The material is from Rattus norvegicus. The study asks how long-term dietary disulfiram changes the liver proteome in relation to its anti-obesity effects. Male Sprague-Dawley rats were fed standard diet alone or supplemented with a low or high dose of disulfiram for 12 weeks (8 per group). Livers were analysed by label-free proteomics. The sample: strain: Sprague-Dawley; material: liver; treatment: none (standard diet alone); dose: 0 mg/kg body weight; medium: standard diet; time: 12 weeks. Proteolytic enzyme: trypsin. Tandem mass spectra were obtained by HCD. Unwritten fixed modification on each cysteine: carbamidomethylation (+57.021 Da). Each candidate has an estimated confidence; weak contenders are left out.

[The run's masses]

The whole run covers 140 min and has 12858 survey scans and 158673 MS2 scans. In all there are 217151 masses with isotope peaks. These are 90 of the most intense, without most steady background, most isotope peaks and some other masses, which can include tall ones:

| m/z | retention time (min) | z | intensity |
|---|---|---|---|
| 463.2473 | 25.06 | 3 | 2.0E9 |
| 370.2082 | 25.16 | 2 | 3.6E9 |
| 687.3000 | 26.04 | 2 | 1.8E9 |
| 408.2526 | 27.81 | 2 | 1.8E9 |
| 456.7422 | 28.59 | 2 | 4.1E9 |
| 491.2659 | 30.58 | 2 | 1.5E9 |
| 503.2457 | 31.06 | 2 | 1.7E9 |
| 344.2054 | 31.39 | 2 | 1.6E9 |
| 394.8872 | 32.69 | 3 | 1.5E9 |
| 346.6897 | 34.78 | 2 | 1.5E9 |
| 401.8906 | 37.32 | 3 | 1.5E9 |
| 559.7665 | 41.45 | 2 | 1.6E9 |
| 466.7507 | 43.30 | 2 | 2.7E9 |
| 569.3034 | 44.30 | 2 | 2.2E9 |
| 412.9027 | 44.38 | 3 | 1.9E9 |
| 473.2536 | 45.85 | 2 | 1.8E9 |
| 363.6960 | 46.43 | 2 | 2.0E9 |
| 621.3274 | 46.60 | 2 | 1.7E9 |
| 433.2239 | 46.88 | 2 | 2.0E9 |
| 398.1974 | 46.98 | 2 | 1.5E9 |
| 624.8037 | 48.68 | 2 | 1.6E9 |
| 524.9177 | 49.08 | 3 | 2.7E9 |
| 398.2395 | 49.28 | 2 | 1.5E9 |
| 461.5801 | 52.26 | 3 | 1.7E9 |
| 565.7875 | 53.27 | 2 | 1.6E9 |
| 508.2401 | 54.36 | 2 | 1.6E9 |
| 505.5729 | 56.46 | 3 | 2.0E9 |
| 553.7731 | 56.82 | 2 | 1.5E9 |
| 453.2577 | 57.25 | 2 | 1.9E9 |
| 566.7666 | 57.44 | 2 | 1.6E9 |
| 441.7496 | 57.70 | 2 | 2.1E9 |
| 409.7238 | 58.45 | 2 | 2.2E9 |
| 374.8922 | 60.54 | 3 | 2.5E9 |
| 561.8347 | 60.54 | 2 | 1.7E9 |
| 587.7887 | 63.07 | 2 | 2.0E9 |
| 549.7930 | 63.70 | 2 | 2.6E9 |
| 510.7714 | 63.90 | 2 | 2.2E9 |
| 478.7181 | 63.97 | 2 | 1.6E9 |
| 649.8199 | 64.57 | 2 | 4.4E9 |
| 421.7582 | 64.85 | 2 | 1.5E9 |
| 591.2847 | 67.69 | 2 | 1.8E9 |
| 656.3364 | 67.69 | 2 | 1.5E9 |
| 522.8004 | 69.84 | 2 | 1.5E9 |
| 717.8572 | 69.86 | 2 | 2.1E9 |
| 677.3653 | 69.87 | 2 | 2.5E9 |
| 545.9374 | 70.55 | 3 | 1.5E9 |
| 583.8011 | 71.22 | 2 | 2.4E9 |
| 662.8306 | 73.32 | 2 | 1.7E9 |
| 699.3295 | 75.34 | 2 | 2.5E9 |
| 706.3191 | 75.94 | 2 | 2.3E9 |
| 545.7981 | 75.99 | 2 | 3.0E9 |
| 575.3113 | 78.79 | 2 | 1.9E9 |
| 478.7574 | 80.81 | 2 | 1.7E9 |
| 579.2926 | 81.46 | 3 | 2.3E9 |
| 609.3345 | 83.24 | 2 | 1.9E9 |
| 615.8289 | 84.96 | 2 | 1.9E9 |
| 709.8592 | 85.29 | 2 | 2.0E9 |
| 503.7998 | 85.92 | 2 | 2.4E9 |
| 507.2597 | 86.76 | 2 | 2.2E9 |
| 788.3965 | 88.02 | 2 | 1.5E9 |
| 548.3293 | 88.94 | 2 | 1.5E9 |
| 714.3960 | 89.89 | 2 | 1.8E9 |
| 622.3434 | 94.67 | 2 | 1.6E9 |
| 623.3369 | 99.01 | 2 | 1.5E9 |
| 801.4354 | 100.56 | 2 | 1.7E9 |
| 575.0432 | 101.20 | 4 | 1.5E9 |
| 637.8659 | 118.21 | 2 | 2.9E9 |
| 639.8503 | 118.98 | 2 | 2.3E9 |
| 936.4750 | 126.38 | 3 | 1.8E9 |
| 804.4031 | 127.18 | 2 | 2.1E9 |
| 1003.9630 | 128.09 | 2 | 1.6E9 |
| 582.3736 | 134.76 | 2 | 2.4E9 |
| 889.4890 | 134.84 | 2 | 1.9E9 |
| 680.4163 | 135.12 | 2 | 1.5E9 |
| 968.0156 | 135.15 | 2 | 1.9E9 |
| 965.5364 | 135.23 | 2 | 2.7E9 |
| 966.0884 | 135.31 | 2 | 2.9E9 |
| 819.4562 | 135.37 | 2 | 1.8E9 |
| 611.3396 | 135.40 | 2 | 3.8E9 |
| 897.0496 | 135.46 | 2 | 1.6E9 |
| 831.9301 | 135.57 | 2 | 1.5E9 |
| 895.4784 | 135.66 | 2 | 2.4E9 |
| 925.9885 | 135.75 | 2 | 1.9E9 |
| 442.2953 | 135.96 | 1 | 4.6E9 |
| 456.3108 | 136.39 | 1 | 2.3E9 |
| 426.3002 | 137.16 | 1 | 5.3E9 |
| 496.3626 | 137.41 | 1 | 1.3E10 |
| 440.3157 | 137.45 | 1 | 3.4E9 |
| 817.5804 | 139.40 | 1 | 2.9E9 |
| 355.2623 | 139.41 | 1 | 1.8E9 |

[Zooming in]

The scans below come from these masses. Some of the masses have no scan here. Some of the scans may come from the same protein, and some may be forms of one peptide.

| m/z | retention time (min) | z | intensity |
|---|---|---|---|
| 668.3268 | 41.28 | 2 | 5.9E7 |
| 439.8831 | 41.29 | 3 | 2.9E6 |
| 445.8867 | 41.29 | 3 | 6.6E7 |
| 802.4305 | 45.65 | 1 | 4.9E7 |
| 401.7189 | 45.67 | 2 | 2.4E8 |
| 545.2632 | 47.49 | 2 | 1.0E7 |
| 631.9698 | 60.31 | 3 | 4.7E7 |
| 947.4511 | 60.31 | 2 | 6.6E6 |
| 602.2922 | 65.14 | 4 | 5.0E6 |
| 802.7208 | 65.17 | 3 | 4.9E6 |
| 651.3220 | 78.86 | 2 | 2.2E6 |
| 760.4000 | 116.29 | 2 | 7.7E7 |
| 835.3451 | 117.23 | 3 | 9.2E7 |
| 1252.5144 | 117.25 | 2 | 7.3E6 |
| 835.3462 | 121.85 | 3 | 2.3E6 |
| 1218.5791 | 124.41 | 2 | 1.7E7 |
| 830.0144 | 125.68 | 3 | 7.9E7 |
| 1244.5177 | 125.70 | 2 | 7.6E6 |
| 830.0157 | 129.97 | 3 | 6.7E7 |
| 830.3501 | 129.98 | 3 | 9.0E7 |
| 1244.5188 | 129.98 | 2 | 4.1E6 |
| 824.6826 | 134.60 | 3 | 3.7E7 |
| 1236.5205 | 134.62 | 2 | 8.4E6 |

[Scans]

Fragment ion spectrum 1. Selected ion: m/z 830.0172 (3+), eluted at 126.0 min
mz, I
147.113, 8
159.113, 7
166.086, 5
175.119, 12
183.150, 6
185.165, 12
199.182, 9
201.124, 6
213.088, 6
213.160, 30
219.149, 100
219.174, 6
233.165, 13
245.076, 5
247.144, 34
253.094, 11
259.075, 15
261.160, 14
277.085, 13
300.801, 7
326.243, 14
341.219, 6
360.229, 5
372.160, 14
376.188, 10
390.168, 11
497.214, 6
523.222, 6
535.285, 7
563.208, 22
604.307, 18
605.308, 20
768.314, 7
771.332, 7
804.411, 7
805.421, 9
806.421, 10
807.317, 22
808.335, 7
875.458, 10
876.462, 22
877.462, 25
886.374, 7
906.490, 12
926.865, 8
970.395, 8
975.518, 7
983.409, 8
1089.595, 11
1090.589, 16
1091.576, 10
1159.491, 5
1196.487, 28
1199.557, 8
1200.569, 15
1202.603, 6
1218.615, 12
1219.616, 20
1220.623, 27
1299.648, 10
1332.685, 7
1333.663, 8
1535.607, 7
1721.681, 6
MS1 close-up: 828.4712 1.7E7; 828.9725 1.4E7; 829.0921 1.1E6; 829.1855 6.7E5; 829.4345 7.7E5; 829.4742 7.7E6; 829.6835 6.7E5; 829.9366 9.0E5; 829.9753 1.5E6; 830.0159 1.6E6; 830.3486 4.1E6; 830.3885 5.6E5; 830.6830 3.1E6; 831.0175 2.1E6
Fragment matches: a2+ (219.149), b2+ (247.144), internal EM(ox)L-H2O (372.160), b3+ (376.188), internal EM(ox)L (390.168), internal PFHD (497.214), b4+ (523.222), y4+ (563.208), y12++ (768.314), y14++ (926.865), y7+ (970.395), y15++ (983.409), y9+ (1196.487), y12+ (1535.607), y13+ (1721.681)
Proposed peptides:
#1 FVEM(ox)LMWSDHPEYPFHDEY, probability 0.99

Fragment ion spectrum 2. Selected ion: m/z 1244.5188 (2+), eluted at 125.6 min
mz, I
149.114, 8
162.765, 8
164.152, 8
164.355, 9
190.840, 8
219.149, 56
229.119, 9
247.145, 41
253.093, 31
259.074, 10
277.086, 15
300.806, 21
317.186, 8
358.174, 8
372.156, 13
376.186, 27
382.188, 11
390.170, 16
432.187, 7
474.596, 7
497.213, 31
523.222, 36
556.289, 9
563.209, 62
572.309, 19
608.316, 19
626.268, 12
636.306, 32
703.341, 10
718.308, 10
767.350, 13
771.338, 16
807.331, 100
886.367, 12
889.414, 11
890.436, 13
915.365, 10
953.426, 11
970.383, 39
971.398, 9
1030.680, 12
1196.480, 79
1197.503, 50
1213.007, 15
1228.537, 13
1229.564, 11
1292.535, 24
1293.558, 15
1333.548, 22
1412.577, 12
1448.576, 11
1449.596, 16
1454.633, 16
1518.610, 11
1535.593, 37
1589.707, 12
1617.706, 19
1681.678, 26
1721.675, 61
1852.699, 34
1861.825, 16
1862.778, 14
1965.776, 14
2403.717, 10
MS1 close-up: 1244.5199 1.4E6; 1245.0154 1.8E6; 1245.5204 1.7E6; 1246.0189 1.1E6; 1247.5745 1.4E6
Same neutral mass as scan 1, at another charge and at about the same time. Shared peaks include scan 1's b2+, b3+, b4+, y4+, y7+, y9+, y12+ and y13+.
Fragment matches: a2+ (219.149), internal VE (229.119), b2+ (247.145), internal DH (253.093), internal EM(ox)-H2O (259.074), internal EM(ox) (277.086), b3-H2O+ (358.174), internal EM(ox)L-H2O (372.156), b3+ (376.186), internal PFH (382.188), internal EM(ox)L (390.170), internal PFHD (497.213), b4+ (523.222), y4+ (563.209), b5-CH4SO+ (572.309), b5+ (636.306), b6+ (767.350), y6+ (807.331), b7+ (953.426), y7+ (970.383), y9+ (1196.480), b10-CH4SO+ (1228.537), b10+ (1292.535), y10+ (1333.548), y11+ (1448.576), b12-CH4SO+ (1454.633), b12+ (1518.610), y12+ (1535.593), b13-CH4SO+ (1617.706), b13+ (1681.678), y13+ (1721.675), y14+ (1852.699), b15-CH4SO+ (1861.825), y15+ (1965.776)
Proposed peptides:
#1 FVEM(ox)LMWSDHPEYPFHDEY, probability 0.99

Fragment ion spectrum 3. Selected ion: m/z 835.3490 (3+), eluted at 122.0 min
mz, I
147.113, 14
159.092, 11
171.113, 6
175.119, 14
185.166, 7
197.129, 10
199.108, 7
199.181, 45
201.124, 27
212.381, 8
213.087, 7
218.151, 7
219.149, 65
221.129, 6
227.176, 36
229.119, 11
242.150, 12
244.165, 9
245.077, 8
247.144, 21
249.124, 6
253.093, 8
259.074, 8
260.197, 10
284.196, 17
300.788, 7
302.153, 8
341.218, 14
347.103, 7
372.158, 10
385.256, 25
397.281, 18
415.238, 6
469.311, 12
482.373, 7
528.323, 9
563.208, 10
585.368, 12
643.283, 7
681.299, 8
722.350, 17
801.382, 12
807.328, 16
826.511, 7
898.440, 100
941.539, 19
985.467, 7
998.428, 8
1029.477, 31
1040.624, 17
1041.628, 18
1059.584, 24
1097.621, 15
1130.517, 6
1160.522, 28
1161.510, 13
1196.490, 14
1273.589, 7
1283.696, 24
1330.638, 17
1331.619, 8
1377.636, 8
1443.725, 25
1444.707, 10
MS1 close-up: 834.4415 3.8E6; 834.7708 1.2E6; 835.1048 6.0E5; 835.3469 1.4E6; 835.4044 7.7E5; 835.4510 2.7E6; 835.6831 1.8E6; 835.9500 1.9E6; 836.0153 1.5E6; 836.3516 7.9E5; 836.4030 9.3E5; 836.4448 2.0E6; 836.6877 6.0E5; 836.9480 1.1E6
Relative to scan 1, this peptide measures about 16.00 Da heavier. Recurring here: that scan's b2+, y4+ and y9+.
Fragment matches: Imm-W (159.092), a2+ (219.149), b2+ (247.144), y4+ (563.208), y6+ (807.328), y9+ (1196.490)
Proposed peptides:
#1 FVEM(ox)LM(ox)WSDHPEYPFHDEY, probability 0.60
#2 anything else, probability 0.40

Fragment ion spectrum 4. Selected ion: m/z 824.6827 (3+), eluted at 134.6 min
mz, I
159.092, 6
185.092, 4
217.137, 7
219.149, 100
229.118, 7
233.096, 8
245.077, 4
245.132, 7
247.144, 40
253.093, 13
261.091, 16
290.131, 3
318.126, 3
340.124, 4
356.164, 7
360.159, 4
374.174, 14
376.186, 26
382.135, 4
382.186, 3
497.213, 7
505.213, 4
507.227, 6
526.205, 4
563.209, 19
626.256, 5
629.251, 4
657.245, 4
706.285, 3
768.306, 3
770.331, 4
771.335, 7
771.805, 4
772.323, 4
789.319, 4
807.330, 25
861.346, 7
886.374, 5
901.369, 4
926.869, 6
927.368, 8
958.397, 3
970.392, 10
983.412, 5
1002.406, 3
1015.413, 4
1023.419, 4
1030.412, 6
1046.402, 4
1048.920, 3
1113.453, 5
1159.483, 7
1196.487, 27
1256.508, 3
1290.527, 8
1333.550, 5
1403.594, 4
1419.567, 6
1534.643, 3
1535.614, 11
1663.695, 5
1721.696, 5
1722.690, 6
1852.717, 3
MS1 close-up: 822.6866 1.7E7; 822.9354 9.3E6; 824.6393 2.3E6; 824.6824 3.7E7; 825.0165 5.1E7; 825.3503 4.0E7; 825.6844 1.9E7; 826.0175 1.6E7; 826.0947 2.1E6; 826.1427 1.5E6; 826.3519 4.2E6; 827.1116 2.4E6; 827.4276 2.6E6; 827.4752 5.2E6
Compared with scan 2, this peptide measures about 16.00 Da lighter. Recurring here: scan 2's y4+, y6+, y7+, y9+, y10+, y12+, y13+ and y14+. Shifted by that mass: that scan's b4+ to 507.227.
Fragment matches: Imm-W (159.092), internal ML-CO (217.137), a2+ (219.149), internal VE (229.118), internal EM-CO (233.096), internal DE (245.077), internal ML (245.132), b2+ (247.144), internal DH (253.093), internal EM (261.091), internal MW-CO (290.131), internal MW (318.126), internal SDH (340.124), internal EML-H2O (356.164), internal VEM (360.159), internal EML (374.174), b3+ (376.186), internal HDE (382.135), internal PFH (382.186), internal PFHD (497.213), internal EMLM (505.213), b4+ (507.227), internal WSDH (526.205), y4+ (563.209), internal PFHDE (626.256), y12++ (768.306), y6-H2O+ (789.319), y6+ (807.330), y13++ (861.346), y14++ (926.869), y14++ isotope (927.368), y7+ (970.392), y15++ (983.412), y16++ (1048.920), y17++ (1113.453), y9+ (1196.487), y10+ (1333.550), y12+ (1535.614), y13+ (1721.696), y13+ isotope (1722.690), y14+ (1852.717)
Proposed peptides:
#1 FVEMLMWSDHPEYPFHDEY, probability 0.99

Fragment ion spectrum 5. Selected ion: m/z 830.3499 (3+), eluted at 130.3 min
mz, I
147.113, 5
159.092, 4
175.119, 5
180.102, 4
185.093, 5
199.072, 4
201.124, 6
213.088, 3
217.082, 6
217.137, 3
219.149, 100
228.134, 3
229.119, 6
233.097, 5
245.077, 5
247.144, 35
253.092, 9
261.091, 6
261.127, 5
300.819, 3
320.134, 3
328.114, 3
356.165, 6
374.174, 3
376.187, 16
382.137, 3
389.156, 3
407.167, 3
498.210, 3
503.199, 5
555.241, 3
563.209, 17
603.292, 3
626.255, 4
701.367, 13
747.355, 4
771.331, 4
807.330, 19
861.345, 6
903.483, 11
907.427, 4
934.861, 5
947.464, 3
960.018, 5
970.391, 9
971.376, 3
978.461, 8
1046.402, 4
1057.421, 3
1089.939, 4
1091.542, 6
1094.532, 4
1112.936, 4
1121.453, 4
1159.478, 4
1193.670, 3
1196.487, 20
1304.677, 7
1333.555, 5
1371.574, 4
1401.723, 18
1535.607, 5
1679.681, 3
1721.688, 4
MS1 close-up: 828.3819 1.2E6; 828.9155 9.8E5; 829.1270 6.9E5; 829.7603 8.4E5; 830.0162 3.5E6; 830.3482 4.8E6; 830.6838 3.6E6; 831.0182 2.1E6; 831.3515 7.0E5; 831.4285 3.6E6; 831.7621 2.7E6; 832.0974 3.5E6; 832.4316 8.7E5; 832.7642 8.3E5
Fragment matches: Imm-W (159.092), internal VE-CO (201.124), internal DE-CO (217.082), a2+ (219.149), internal VE (229.119), internal EM-CO (233.097), internal DE (245.077), b2+ (247.144), internal DH (253.092), internal EM (261.091), internal LM(ox) (261.127), internal EML-H2O (356.165), internal EML (374.174), b3+ (376.187), internal HDE (382.137), y4+ (563.209), internal PFHDE (626.255), y6+ (807.330), y13++ (861.345), y14++ (934.861), y7+ (970.391), y17++ (1121.453), y9+ (1196.487), y10+ (1333.555), b11-H2O+ (1371.574), y12+ (1535.607), y13+ (1721.688)
Proposed peptides:
#1 FVEMLM(ox)WSDHPEYPFHDEY isolated at M+1, probability 0.95

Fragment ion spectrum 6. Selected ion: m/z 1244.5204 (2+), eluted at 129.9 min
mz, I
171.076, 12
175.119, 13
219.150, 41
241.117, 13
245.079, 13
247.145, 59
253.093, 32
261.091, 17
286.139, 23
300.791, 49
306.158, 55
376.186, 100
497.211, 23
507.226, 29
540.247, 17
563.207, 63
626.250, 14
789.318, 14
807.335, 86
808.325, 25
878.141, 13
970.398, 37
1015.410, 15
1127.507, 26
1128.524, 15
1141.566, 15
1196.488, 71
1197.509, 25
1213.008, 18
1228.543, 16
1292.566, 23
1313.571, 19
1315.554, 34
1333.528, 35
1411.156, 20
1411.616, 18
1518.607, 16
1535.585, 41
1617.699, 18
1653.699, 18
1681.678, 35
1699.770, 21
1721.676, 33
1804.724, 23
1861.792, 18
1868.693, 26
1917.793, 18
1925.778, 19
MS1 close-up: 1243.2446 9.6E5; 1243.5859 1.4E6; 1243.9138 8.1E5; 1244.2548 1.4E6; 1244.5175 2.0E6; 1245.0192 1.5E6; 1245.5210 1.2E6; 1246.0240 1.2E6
Same precursor as scan 2, but 4 min later. A modification may sit on another residue here, which would move the fragments between the two sites. The peaks in common include scan 2's b13+, y4+, y6+, y7+, y9+, y10+, y12+ and y13+.
Fragment matches: a2+ (219.150), b2+ (247.145), internal DH (253.093), internal EM (261.091), b3+ (376.186), internal PFHD (497.211), b4+ (507.226), y4+ (563.207), y6-H2O+ (789.318), y6+ (807.335), y7+ (970.398), y9+ (1196.488), b10-CH4SO+ (1228.543), b10+ (1292.566), y10-H2O+ (1315.554), y10+ (1333.528), y12+ (1535.585), b13-CH4SO+ (1617.699), a13+ (1653.699), b13+ (1681.678), y13+ (1721.676), y14-CH4SO+ (1804.724), y14+ (1868.693), y15-CH4SO+ (1917.793)
Proposed peptides:
#1 FVEMLM(ox)WSDHPEYPFHDEY, probability 0.98

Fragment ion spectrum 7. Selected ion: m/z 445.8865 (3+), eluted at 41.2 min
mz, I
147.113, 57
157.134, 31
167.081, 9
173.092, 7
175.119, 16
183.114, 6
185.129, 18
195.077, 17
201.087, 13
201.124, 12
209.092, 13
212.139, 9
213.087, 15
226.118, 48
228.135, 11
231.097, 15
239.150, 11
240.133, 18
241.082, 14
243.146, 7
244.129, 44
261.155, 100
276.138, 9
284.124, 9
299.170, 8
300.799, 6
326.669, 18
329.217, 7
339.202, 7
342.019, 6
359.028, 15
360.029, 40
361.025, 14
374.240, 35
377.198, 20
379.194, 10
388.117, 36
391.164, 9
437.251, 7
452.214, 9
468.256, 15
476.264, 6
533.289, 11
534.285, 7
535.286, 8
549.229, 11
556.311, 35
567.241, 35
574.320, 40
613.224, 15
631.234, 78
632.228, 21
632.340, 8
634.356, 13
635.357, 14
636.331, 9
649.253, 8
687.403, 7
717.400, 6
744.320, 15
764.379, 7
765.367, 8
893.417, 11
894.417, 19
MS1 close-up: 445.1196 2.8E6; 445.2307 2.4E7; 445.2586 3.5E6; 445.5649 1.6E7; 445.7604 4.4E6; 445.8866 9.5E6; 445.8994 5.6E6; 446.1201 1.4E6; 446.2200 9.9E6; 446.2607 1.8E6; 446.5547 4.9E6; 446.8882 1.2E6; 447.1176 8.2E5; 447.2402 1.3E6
Fragment matches: y1+ (147.113), internal AL-CO (157.134), internal EA-CO (173.092), internal AL (185.129), internal EA (201.087), internal LN (228.135), a2+ (231.097), b2-H2O+ (241.082), y2-H2O+ (243.146), y2-NH3+ (244.129), y2+ (261.155), internal M(ox)K (276.138), internal ALN (299.170), y3+ (374.240), b3-H2O+ (388.117), internal M(ox)KD (391.164), y5-H2O+ (556.311), y5+ (574.320), b5-H2O+ (631.234), b5-NH3+ (632.228), b5+ (649.253), y6+ (687.403), b6-H2O+ (744.320)
Proposed peptides:
#1 EEM(ox)KDIEALNK, probability 0.99

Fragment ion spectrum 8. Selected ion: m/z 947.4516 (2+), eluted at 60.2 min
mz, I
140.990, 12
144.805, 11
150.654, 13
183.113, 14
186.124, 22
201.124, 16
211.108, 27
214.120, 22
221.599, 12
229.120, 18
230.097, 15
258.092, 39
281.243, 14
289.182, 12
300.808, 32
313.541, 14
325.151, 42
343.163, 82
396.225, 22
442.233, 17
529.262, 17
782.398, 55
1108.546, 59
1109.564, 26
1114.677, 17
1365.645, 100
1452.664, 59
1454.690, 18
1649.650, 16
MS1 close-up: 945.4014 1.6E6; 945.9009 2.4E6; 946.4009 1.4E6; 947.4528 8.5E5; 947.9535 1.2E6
Fragment matches: internal VN-CO (186.124), a2+ (201.124), b2-H2O+ (211.108), internal VN (214.120), b2+ (229.120), internal PC-CO (230.097), internal PC (258.092), b3-H2O+ (325.151), b3+ (343.163), b4+ (442.233), b5+ (529.262), y6+ (782.398), y9+ (1108.546), y11+ (1365.645), y12+ (1452.664)
Proposed peptides:
#1 EVNVSPCPTQPCQLHK, probability 0.90

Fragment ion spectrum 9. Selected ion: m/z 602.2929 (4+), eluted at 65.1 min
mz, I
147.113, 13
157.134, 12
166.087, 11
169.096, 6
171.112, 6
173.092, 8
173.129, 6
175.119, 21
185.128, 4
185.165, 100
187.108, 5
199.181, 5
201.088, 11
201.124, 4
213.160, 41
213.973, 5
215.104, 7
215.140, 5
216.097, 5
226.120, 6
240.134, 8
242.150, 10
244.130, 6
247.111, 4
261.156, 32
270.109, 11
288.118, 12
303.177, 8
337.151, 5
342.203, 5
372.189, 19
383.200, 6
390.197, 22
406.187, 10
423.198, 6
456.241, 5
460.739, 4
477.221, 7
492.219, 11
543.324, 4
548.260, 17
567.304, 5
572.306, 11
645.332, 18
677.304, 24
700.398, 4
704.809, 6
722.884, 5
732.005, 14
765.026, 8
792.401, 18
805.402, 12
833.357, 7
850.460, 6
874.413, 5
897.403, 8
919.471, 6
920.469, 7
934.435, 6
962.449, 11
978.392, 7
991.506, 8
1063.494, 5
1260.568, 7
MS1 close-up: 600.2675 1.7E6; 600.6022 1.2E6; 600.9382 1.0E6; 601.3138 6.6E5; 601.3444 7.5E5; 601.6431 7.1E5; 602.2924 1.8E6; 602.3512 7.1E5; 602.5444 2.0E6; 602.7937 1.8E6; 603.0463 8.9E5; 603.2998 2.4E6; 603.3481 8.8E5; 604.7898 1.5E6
Fragment matches: internal VA (171.112), internal AE-CO (173.092), internal SL-CO (173.129), y1+ (175.119), a2+ (185.165), internal AE (201.088), internal SL (201.124), b2+ (213.160), internal SQ (216.097), internal AES-H2O (270.109), internal AES (288.118), y3+ (406.187), y4+ (477.221), y5+ (548.260), y6+ (677.304), y19+++ (732.005), y20+++ (765.026), y7+ (805.402), y14++ (833.357), y15++ (897.403), y8+ (934.435), y9+ (1063.494)
Proposed peptides:
#1 LVAESLKEESQEEEKEAAACR, probability 0.99

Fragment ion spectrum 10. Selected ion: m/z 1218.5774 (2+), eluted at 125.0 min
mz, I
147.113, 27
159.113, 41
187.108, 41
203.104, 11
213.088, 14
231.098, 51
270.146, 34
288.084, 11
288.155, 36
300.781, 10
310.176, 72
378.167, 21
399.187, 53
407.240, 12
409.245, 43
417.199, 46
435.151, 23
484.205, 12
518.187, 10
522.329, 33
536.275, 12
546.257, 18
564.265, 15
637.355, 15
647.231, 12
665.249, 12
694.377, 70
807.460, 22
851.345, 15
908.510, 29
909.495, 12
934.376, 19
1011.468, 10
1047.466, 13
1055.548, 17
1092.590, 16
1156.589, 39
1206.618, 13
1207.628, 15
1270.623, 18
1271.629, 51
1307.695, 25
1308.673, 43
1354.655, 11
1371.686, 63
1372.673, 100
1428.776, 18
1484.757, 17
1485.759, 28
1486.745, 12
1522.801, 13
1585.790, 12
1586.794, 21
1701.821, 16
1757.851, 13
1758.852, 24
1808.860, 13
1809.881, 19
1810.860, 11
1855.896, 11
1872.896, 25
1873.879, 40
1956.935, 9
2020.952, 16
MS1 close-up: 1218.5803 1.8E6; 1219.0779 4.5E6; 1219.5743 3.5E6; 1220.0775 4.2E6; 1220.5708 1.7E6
Fragment matches: no ion series assigned
Proposed peptides: unidentified
A peptide near this m/z would explain some peaks: SVTEFNGDTITNTM(ox)TLGDIVYK (2+, m/z 1218.09): y1+ (147.113), b2+ (187.108), b3+ (288.155), y2+ (310.176), y3+ (409.245), b4+ (417.199), y4+ (522.329), b5+ (564.265), y5+ (637.355), y6+ (694.377), y7+ (807.460), y8+ (908.510), y9+ (1055.548), y10+ (1156.589), y12+ (1371.686), y13+ (1484.757)

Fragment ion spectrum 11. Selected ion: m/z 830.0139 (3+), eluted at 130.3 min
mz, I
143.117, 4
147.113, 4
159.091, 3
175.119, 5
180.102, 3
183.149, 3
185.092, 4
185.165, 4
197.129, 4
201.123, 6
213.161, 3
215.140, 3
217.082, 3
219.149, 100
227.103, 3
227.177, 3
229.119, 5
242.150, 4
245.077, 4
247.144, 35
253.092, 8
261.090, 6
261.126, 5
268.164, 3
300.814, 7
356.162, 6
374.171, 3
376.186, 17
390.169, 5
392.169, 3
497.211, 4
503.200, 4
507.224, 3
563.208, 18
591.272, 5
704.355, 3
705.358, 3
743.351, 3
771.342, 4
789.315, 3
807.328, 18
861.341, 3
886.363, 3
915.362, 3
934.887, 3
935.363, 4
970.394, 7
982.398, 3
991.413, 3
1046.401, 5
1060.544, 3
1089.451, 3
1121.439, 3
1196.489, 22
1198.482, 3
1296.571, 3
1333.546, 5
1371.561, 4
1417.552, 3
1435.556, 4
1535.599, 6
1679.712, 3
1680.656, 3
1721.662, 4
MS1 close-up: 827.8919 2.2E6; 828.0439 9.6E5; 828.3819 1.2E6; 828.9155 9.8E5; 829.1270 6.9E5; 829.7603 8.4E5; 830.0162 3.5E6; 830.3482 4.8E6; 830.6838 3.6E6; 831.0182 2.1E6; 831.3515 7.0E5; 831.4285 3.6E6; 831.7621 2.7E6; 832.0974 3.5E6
The same neutral mass as scan 2, in a different charge state, but 5 min later. A modification may sit on another residue here, which would move the fragments between the two sites. The peaks in common include scan 2's b3+, y4+, y6+, y7+, y9+, y10+, y12+ and y13+.
Fragment matches: Imm-W (159.091), internal VE-CO (201.123), internal DE-CO (217.082), a2+ (219.149), internal PE (227.103), internal VE (229.119), internal DE (245.077), b2+ (247.144), internal DH (253.092), internal EM (261.090), internal LM(ox) (261.126), internal EML-H2O (356.162), internal EML (374.171), b3+ (376.186), internal MLM(ox) (392.169), internal PFHD (497.211), b4+ (507.224), y4+ (563.208), internal PEYPFH (771.342), y6-H2O+ (789.315), y6+ (807.328), y13++ (861.341), y7+ (970.394), y15-H2O++ (982.398), y15++ (991.413), b17++ (1089.451), y17++ (1121.439), y9+ (1196.489), y10+ (1333.546), b11-H2O+ (1371.561), y12+ (1535.599), y13+ (1721.662)
Proposed peptides:
#1 FVEMLM(ox)WSDHPEYPFHDEY, probability 0.98

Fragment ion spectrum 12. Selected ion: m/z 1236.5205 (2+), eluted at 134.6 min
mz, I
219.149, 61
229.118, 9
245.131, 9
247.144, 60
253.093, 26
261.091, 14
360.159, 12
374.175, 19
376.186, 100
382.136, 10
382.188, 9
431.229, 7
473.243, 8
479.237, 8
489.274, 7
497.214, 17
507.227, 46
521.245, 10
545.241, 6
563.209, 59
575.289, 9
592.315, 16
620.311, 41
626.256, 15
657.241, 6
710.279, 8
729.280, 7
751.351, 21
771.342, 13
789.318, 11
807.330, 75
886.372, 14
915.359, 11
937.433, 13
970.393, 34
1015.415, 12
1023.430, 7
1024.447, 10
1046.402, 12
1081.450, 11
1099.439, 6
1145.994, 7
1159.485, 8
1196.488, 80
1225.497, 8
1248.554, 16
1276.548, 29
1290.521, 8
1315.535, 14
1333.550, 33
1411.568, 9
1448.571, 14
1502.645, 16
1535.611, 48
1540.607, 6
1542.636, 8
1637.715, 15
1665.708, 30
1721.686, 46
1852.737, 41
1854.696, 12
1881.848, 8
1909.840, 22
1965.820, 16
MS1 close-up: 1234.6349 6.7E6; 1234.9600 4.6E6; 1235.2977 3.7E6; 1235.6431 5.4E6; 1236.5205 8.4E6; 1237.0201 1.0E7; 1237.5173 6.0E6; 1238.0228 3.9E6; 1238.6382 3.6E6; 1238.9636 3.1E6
The same neutral mass as scan 4, in a different charge state and at about the same time. Shared peaks include that scan's y4+, y6+, y7+, y9+, y10+, y12+, y13+ and y14+.
Fragment matches: a2+ (219.149), internal VE (229.118), internal ML (245.131), b2+ (247.144), internal DH (253.093), internal EM (261.091), internal VEM (360.159), internal EML (374.175), b3+ (376.186), internal HDE (382.136), internal PFH (382.188), internal VEML (473.243), internal PFHD (497.214), b4+ (507.227), y4+ (563.209), a5+ (592.315), b5+ (620.311), internal PFHDE (626.256), y5+ (710.279), b6+ (751.351), internal PEYPFH (771.342), y6-H2O+ (789.318), y6+ (807.330), b7+ (937.433), y7+ (970.393), b17++ (1081.450), y8+ (1099.439), y9+ (1196.488), a10+ (1248.554), b10+ (1276.548), y10-H2O+ (1315.535), y10+ (1333.550), y11+ (1448.571), b12+ (1502.645), y12+ (1535.611), a13+ (1637.715), b13+ (1665.708), y13+ (1721.686), y14+ (1852.737), b15+ (1909.840), y15+ (1965.820)
Proposed peptides:
#1 FVEMLMWSDHPEYPFHDEY, probability 0.99

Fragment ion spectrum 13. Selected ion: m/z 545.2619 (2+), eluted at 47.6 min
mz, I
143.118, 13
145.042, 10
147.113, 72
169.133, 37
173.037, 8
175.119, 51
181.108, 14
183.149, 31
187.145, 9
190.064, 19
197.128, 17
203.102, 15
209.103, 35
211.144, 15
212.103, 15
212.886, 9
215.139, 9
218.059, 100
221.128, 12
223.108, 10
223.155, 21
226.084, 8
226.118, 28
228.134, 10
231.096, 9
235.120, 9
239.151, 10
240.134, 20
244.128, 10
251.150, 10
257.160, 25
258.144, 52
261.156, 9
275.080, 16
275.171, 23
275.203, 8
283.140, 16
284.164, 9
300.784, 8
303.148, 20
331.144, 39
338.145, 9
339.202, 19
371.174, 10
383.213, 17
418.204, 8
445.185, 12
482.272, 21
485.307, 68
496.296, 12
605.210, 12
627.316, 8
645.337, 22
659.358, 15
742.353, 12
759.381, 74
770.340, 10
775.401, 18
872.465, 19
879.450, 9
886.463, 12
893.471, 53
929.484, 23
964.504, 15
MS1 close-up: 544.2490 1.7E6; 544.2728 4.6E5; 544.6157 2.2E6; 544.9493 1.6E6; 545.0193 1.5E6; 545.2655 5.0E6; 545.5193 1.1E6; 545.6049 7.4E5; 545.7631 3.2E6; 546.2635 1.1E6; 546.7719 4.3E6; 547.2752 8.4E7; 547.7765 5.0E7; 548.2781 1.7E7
Fragment matches: y1+ (147.113), internal PI-CO (183.149), a2+ (190.064), internal PI (211.144), b2+ (218.059), internal IN (228.134), y2-H2O+ (257.160), y2-NH3+ (258.144), internal NC (275.080), y2+ (275.171), a3+ (303.148), b3+ (331.144), internal PIQ (339.202), internal CPI (371.174), b4+ (445.185), y4+ (485.307), b5+ (605.210), y5+ (645.337), y6-NH3+ (742.353), y6+ (759.381), y7+ (872.465), y8+ (929.484)
Proposed peptides:
#1 CGINCPIQK, probability 0.99

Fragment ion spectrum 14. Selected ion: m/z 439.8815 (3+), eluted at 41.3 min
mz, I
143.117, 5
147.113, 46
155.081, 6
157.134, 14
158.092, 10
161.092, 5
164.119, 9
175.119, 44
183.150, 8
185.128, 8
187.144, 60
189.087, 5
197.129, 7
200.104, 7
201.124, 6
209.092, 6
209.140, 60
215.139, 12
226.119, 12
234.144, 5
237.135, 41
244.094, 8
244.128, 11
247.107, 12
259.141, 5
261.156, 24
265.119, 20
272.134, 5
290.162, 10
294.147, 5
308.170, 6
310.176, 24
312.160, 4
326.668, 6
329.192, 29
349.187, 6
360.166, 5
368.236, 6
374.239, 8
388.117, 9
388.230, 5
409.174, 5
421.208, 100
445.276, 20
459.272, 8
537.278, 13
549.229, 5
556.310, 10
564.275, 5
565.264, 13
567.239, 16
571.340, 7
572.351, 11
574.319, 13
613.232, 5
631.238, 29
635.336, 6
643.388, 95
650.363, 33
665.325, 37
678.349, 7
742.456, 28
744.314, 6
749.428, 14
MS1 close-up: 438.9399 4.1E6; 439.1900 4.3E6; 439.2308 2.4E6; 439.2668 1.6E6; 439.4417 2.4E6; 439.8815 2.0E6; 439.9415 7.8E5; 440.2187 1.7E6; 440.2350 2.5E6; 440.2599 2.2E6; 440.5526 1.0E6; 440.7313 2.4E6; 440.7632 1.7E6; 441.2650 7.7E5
Against scan 7, this peptide measures about 18.02 Da lighter. The peaks in common include that scan's y1+, y2+, y3+ and y5+. Shifted by that mass: scan 7's b5+ to 631.238.
Fragment matches: y1+ (147.113), y2-NH3+ (244.128), y2+ (261.156), y3+ (374.239), b3+ (388.117), y4+ (445.276), y5-H2O+ (556.310), b5-CH4SO+ (567.239), y5+ (574.319), b5-H2O+ (613.232), b5+ (631.238)
Proposed peptides:
#1 (pyro)-EEM(ox)KDIEALNK, probability 0.65
#2 anything else, probability 0.35

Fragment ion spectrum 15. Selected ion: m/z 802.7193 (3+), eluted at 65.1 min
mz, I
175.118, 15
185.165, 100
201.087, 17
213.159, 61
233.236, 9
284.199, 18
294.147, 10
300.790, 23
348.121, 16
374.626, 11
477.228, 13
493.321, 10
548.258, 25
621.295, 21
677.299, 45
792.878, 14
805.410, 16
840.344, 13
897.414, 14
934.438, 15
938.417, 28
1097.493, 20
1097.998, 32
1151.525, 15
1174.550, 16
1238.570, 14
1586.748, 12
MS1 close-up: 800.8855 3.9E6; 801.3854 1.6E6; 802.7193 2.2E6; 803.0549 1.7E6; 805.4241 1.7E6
Same neutral mass as scan 9, in a different charge state and at about the same time. Recurring here: that scan's b2+, y1+, y4+, y5+, y6+, y7+, y8+ and y15++.
Fragment matches: y1+ (175.118), a2+ (185.165), internal AE (201.087), b2+ (213.159), b3+ (284.199), y4+ (477.228), y5+ (548.258), y6+ (677.299), b14-NH3++ (792.878), y7+ (805.410), y15++ (897.414), y8+ (934.438), y19++ (1097.493), y19++ isotope (1097.998)
Proposed peptides:
#1 LVAESLKEESQEEEKEAAACR, probability 0.90

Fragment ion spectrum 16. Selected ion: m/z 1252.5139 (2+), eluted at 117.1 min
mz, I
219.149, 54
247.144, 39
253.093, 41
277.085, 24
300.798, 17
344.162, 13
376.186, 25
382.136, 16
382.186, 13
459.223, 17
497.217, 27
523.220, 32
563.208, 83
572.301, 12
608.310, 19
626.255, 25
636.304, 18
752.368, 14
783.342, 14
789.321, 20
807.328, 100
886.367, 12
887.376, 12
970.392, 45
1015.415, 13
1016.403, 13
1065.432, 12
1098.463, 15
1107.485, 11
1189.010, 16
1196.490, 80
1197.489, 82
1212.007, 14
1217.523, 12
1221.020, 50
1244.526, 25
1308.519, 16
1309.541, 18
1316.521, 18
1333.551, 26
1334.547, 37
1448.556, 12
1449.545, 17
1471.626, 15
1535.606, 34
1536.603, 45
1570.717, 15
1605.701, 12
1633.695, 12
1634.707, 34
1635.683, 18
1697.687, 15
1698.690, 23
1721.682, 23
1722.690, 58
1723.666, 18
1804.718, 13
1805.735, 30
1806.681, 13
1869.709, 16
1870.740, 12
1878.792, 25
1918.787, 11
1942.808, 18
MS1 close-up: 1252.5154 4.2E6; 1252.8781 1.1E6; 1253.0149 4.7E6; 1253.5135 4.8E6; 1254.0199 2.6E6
Relative to scan 1, this peptide measures about 15.98 Da heavier. Recurring here: that scan's b2+, b3+, b4+, y4+, y7+, y9+, y12+ and y13+.
Fragment matches: a2+ (219.149), b2+ (247.144), b3+ (376.186), internal HDE (382.136), internal PFH (382.186), b4-CH4SO+ (459.223), internal PFHD (497.217), b4+ (523.220), y4+ (563.208), a5+ (608.310), internal PFHDE (626.255), b5+ (636.304), b6+ (783.342), y6-H2O+ (789.321), y6+ (807.328), y7+ (970.392), b9-CH4SO+ (1107.485), y9+ (1196.490), y9+ isotope (1197.489), y10+ (1333.551), y10+ isotope (1334.547), y12+ (1535.606), y12+ isotope (1536.603), b13-CH4SO+ (1633.695), b13+ (1697.687), b13+ isotope (1698.690), y13+ (1721.682), y14-CH4SO+ (1804.718)
Proposed peptides:
#1 FVEM(ox)LM(ox)WSDHPEYPFHDEY, probability 0.99

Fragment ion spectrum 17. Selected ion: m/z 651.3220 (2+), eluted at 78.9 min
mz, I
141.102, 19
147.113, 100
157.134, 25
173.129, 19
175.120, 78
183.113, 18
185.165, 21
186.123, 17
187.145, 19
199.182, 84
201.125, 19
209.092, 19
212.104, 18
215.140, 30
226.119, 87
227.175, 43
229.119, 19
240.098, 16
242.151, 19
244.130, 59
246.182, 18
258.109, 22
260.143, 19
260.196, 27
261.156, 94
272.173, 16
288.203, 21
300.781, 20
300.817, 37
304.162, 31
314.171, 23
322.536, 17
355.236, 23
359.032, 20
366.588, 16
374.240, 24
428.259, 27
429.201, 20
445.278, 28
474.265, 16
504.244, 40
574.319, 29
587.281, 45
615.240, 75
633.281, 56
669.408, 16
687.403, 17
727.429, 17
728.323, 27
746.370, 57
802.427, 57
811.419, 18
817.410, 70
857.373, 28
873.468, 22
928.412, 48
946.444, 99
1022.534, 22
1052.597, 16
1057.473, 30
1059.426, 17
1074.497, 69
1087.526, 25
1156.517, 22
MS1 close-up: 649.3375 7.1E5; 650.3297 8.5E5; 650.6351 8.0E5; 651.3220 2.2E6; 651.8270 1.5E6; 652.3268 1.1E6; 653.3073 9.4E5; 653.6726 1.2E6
Against scan 7, this peptide measures about 34.01 Da lighter. The peaks in common include that scan's y1+, y2+, y3+, y5+ and y6+. Moved by the same mass: that scan's b5+ to 615.240.
Fragment matches: y1+ (147.113), y2-NH3+ (244.130), y2+ (261.156), internal IEA (314.171), y3+ (374.240), internal DIEA (429.201), y4+ (445.278), y5+ (574.319), b5+ (615.240), y6+ (687.403), b6+ (728.323), y7+ (802.427), b7+ (857.373), b8+ (928.412)
Proposed peptides:
#1 (pyro)-EEMKDIEALNK, probability 0.75
#2 anything else, probability 0.25

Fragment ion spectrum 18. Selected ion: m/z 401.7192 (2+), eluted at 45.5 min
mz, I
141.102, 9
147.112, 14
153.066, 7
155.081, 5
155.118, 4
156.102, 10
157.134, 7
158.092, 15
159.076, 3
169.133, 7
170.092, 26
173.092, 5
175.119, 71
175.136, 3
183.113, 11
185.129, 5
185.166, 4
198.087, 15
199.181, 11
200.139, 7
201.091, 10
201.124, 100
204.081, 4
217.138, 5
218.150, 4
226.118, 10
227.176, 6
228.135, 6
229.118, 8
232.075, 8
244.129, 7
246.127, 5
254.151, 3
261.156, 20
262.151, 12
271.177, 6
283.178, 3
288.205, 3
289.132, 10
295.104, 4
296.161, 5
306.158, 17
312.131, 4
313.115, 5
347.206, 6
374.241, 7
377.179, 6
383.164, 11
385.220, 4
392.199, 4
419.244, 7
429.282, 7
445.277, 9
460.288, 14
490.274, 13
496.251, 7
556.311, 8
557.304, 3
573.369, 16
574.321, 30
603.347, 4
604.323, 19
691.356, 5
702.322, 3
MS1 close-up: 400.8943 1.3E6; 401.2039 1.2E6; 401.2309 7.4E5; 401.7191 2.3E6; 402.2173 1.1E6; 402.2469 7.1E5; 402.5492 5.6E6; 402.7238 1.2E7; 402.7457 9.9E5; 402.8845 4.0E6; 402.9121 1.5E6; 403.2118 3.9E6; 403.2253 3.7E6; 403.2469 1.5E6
Against scan 7, the neutral mass is about 533.21 Da lighter. The peaks in common include scan 7's y1+, y2+, y3+ and y5+.
Fragment matches: y1+ (147.112), a2+ (201.124), b2+ (229.118), y2-NH3+ (244.129), y2+ (261.156), y3+ (374.241), y4+ (445.277), y5-H2O+ (556.311), y5+ (574.321)
Proposed peptides:
#1 DIEALNK, probability 0.95

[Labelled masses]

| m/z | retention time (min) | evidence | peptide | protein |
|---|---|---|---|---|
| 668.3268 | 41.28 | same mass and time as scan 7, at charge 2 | EEM(ox)KDIEALNK | Akr1d1 |
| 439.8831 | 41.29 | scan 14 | (pyro)-EEM(ox)KDIEALNK (uncertain) | Akr1d1, if the peptide is right |
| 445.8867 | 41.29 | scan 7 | EEM(ox)KDIEALNK | Akr1d1 |
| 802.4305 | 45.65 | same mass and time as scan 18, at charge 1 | DIEALNK | Akr1d1 |
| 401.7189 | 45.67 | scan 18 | DIEALNK | Akr1d1 |
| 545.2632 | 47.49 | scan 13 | CGINCPIQK | Npc2 |
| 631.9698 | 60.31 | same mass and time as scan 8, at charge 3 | EVNVSPCPTQPCQLHK | Npc2 |
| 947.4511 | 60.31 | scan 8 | EVNVSPCPTQPCQLHK | Npc2 |
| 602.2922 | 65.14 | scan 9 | LVAESLKEESQEEEKEAAACR | Ano10 |
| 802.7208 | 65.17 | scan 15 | LVAESLKEESQEEEKEAAACR | Ano10 |
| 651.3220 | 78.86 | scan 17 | (pyro)-EEMKDIEALNK (uncertain) | Akr1d1, if the peptide is right |
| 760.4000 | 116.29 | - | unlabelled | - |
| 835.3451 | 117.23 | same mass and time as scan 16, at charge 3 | FVEM(ox)LM(ox)WSDHPEYPFHDEY | Akr1d1 |
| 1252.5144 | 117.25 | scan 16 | FVEM(ox)LM(ox)WSDHPEYPFHDEY | Akr1d1 |
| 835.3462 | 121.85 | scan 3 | FVEM(ox)LM(ox)WSDHPEYPFHDEY (uncertain) | Akr1d1, if the peptide is right |
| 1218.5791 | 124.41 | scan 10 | unlabelled | - |
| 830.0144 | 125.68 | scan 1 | FVEM(ox)LMWSDHPEYPFHDEY | Akr1d1 |
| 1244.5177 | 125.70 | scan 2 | FVEM(ox)LMWSDHPEYPFHDEY | Akr1d1 |
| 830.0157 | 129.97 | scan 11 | FVEMLM(ox)WSDHPEYPFHDEY | Akr1d1 |
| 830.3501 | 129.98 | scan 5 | FVEMLM(ox)WSDHPEYPFHDEY isolated at M+1 | Akr1d1 |
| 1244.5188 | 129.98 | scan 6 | FVEMLM(ox)WSDHPEYPFHDEY | Akr1d1 |
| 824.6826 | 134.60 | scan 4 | FVEMLMWSDHPEYPFHDEY | Akr1d1 |
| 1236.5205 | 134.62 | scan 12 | FVEMLMWSDHPEYPFHDEY | Akr1d1 |

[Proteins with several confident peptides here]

- Scans 1, 2, 4, 5, 6, 7, 11, 12, 16 and 18: 3 peptides of Aldo-keto reductase family 1 member D1 (Akr1d1, P31210). These scans cover residues 294-304 and 308-326 of its 326 residues. Scans 3, 14 and 17 may belong here too.
- Scans 8 and 13: 2 peptides of NPC intracellular cholesterol transporter 2 (Npc2, F7FJQ3). These scans cover residues 68-83 and 127-135 of its 181 residues.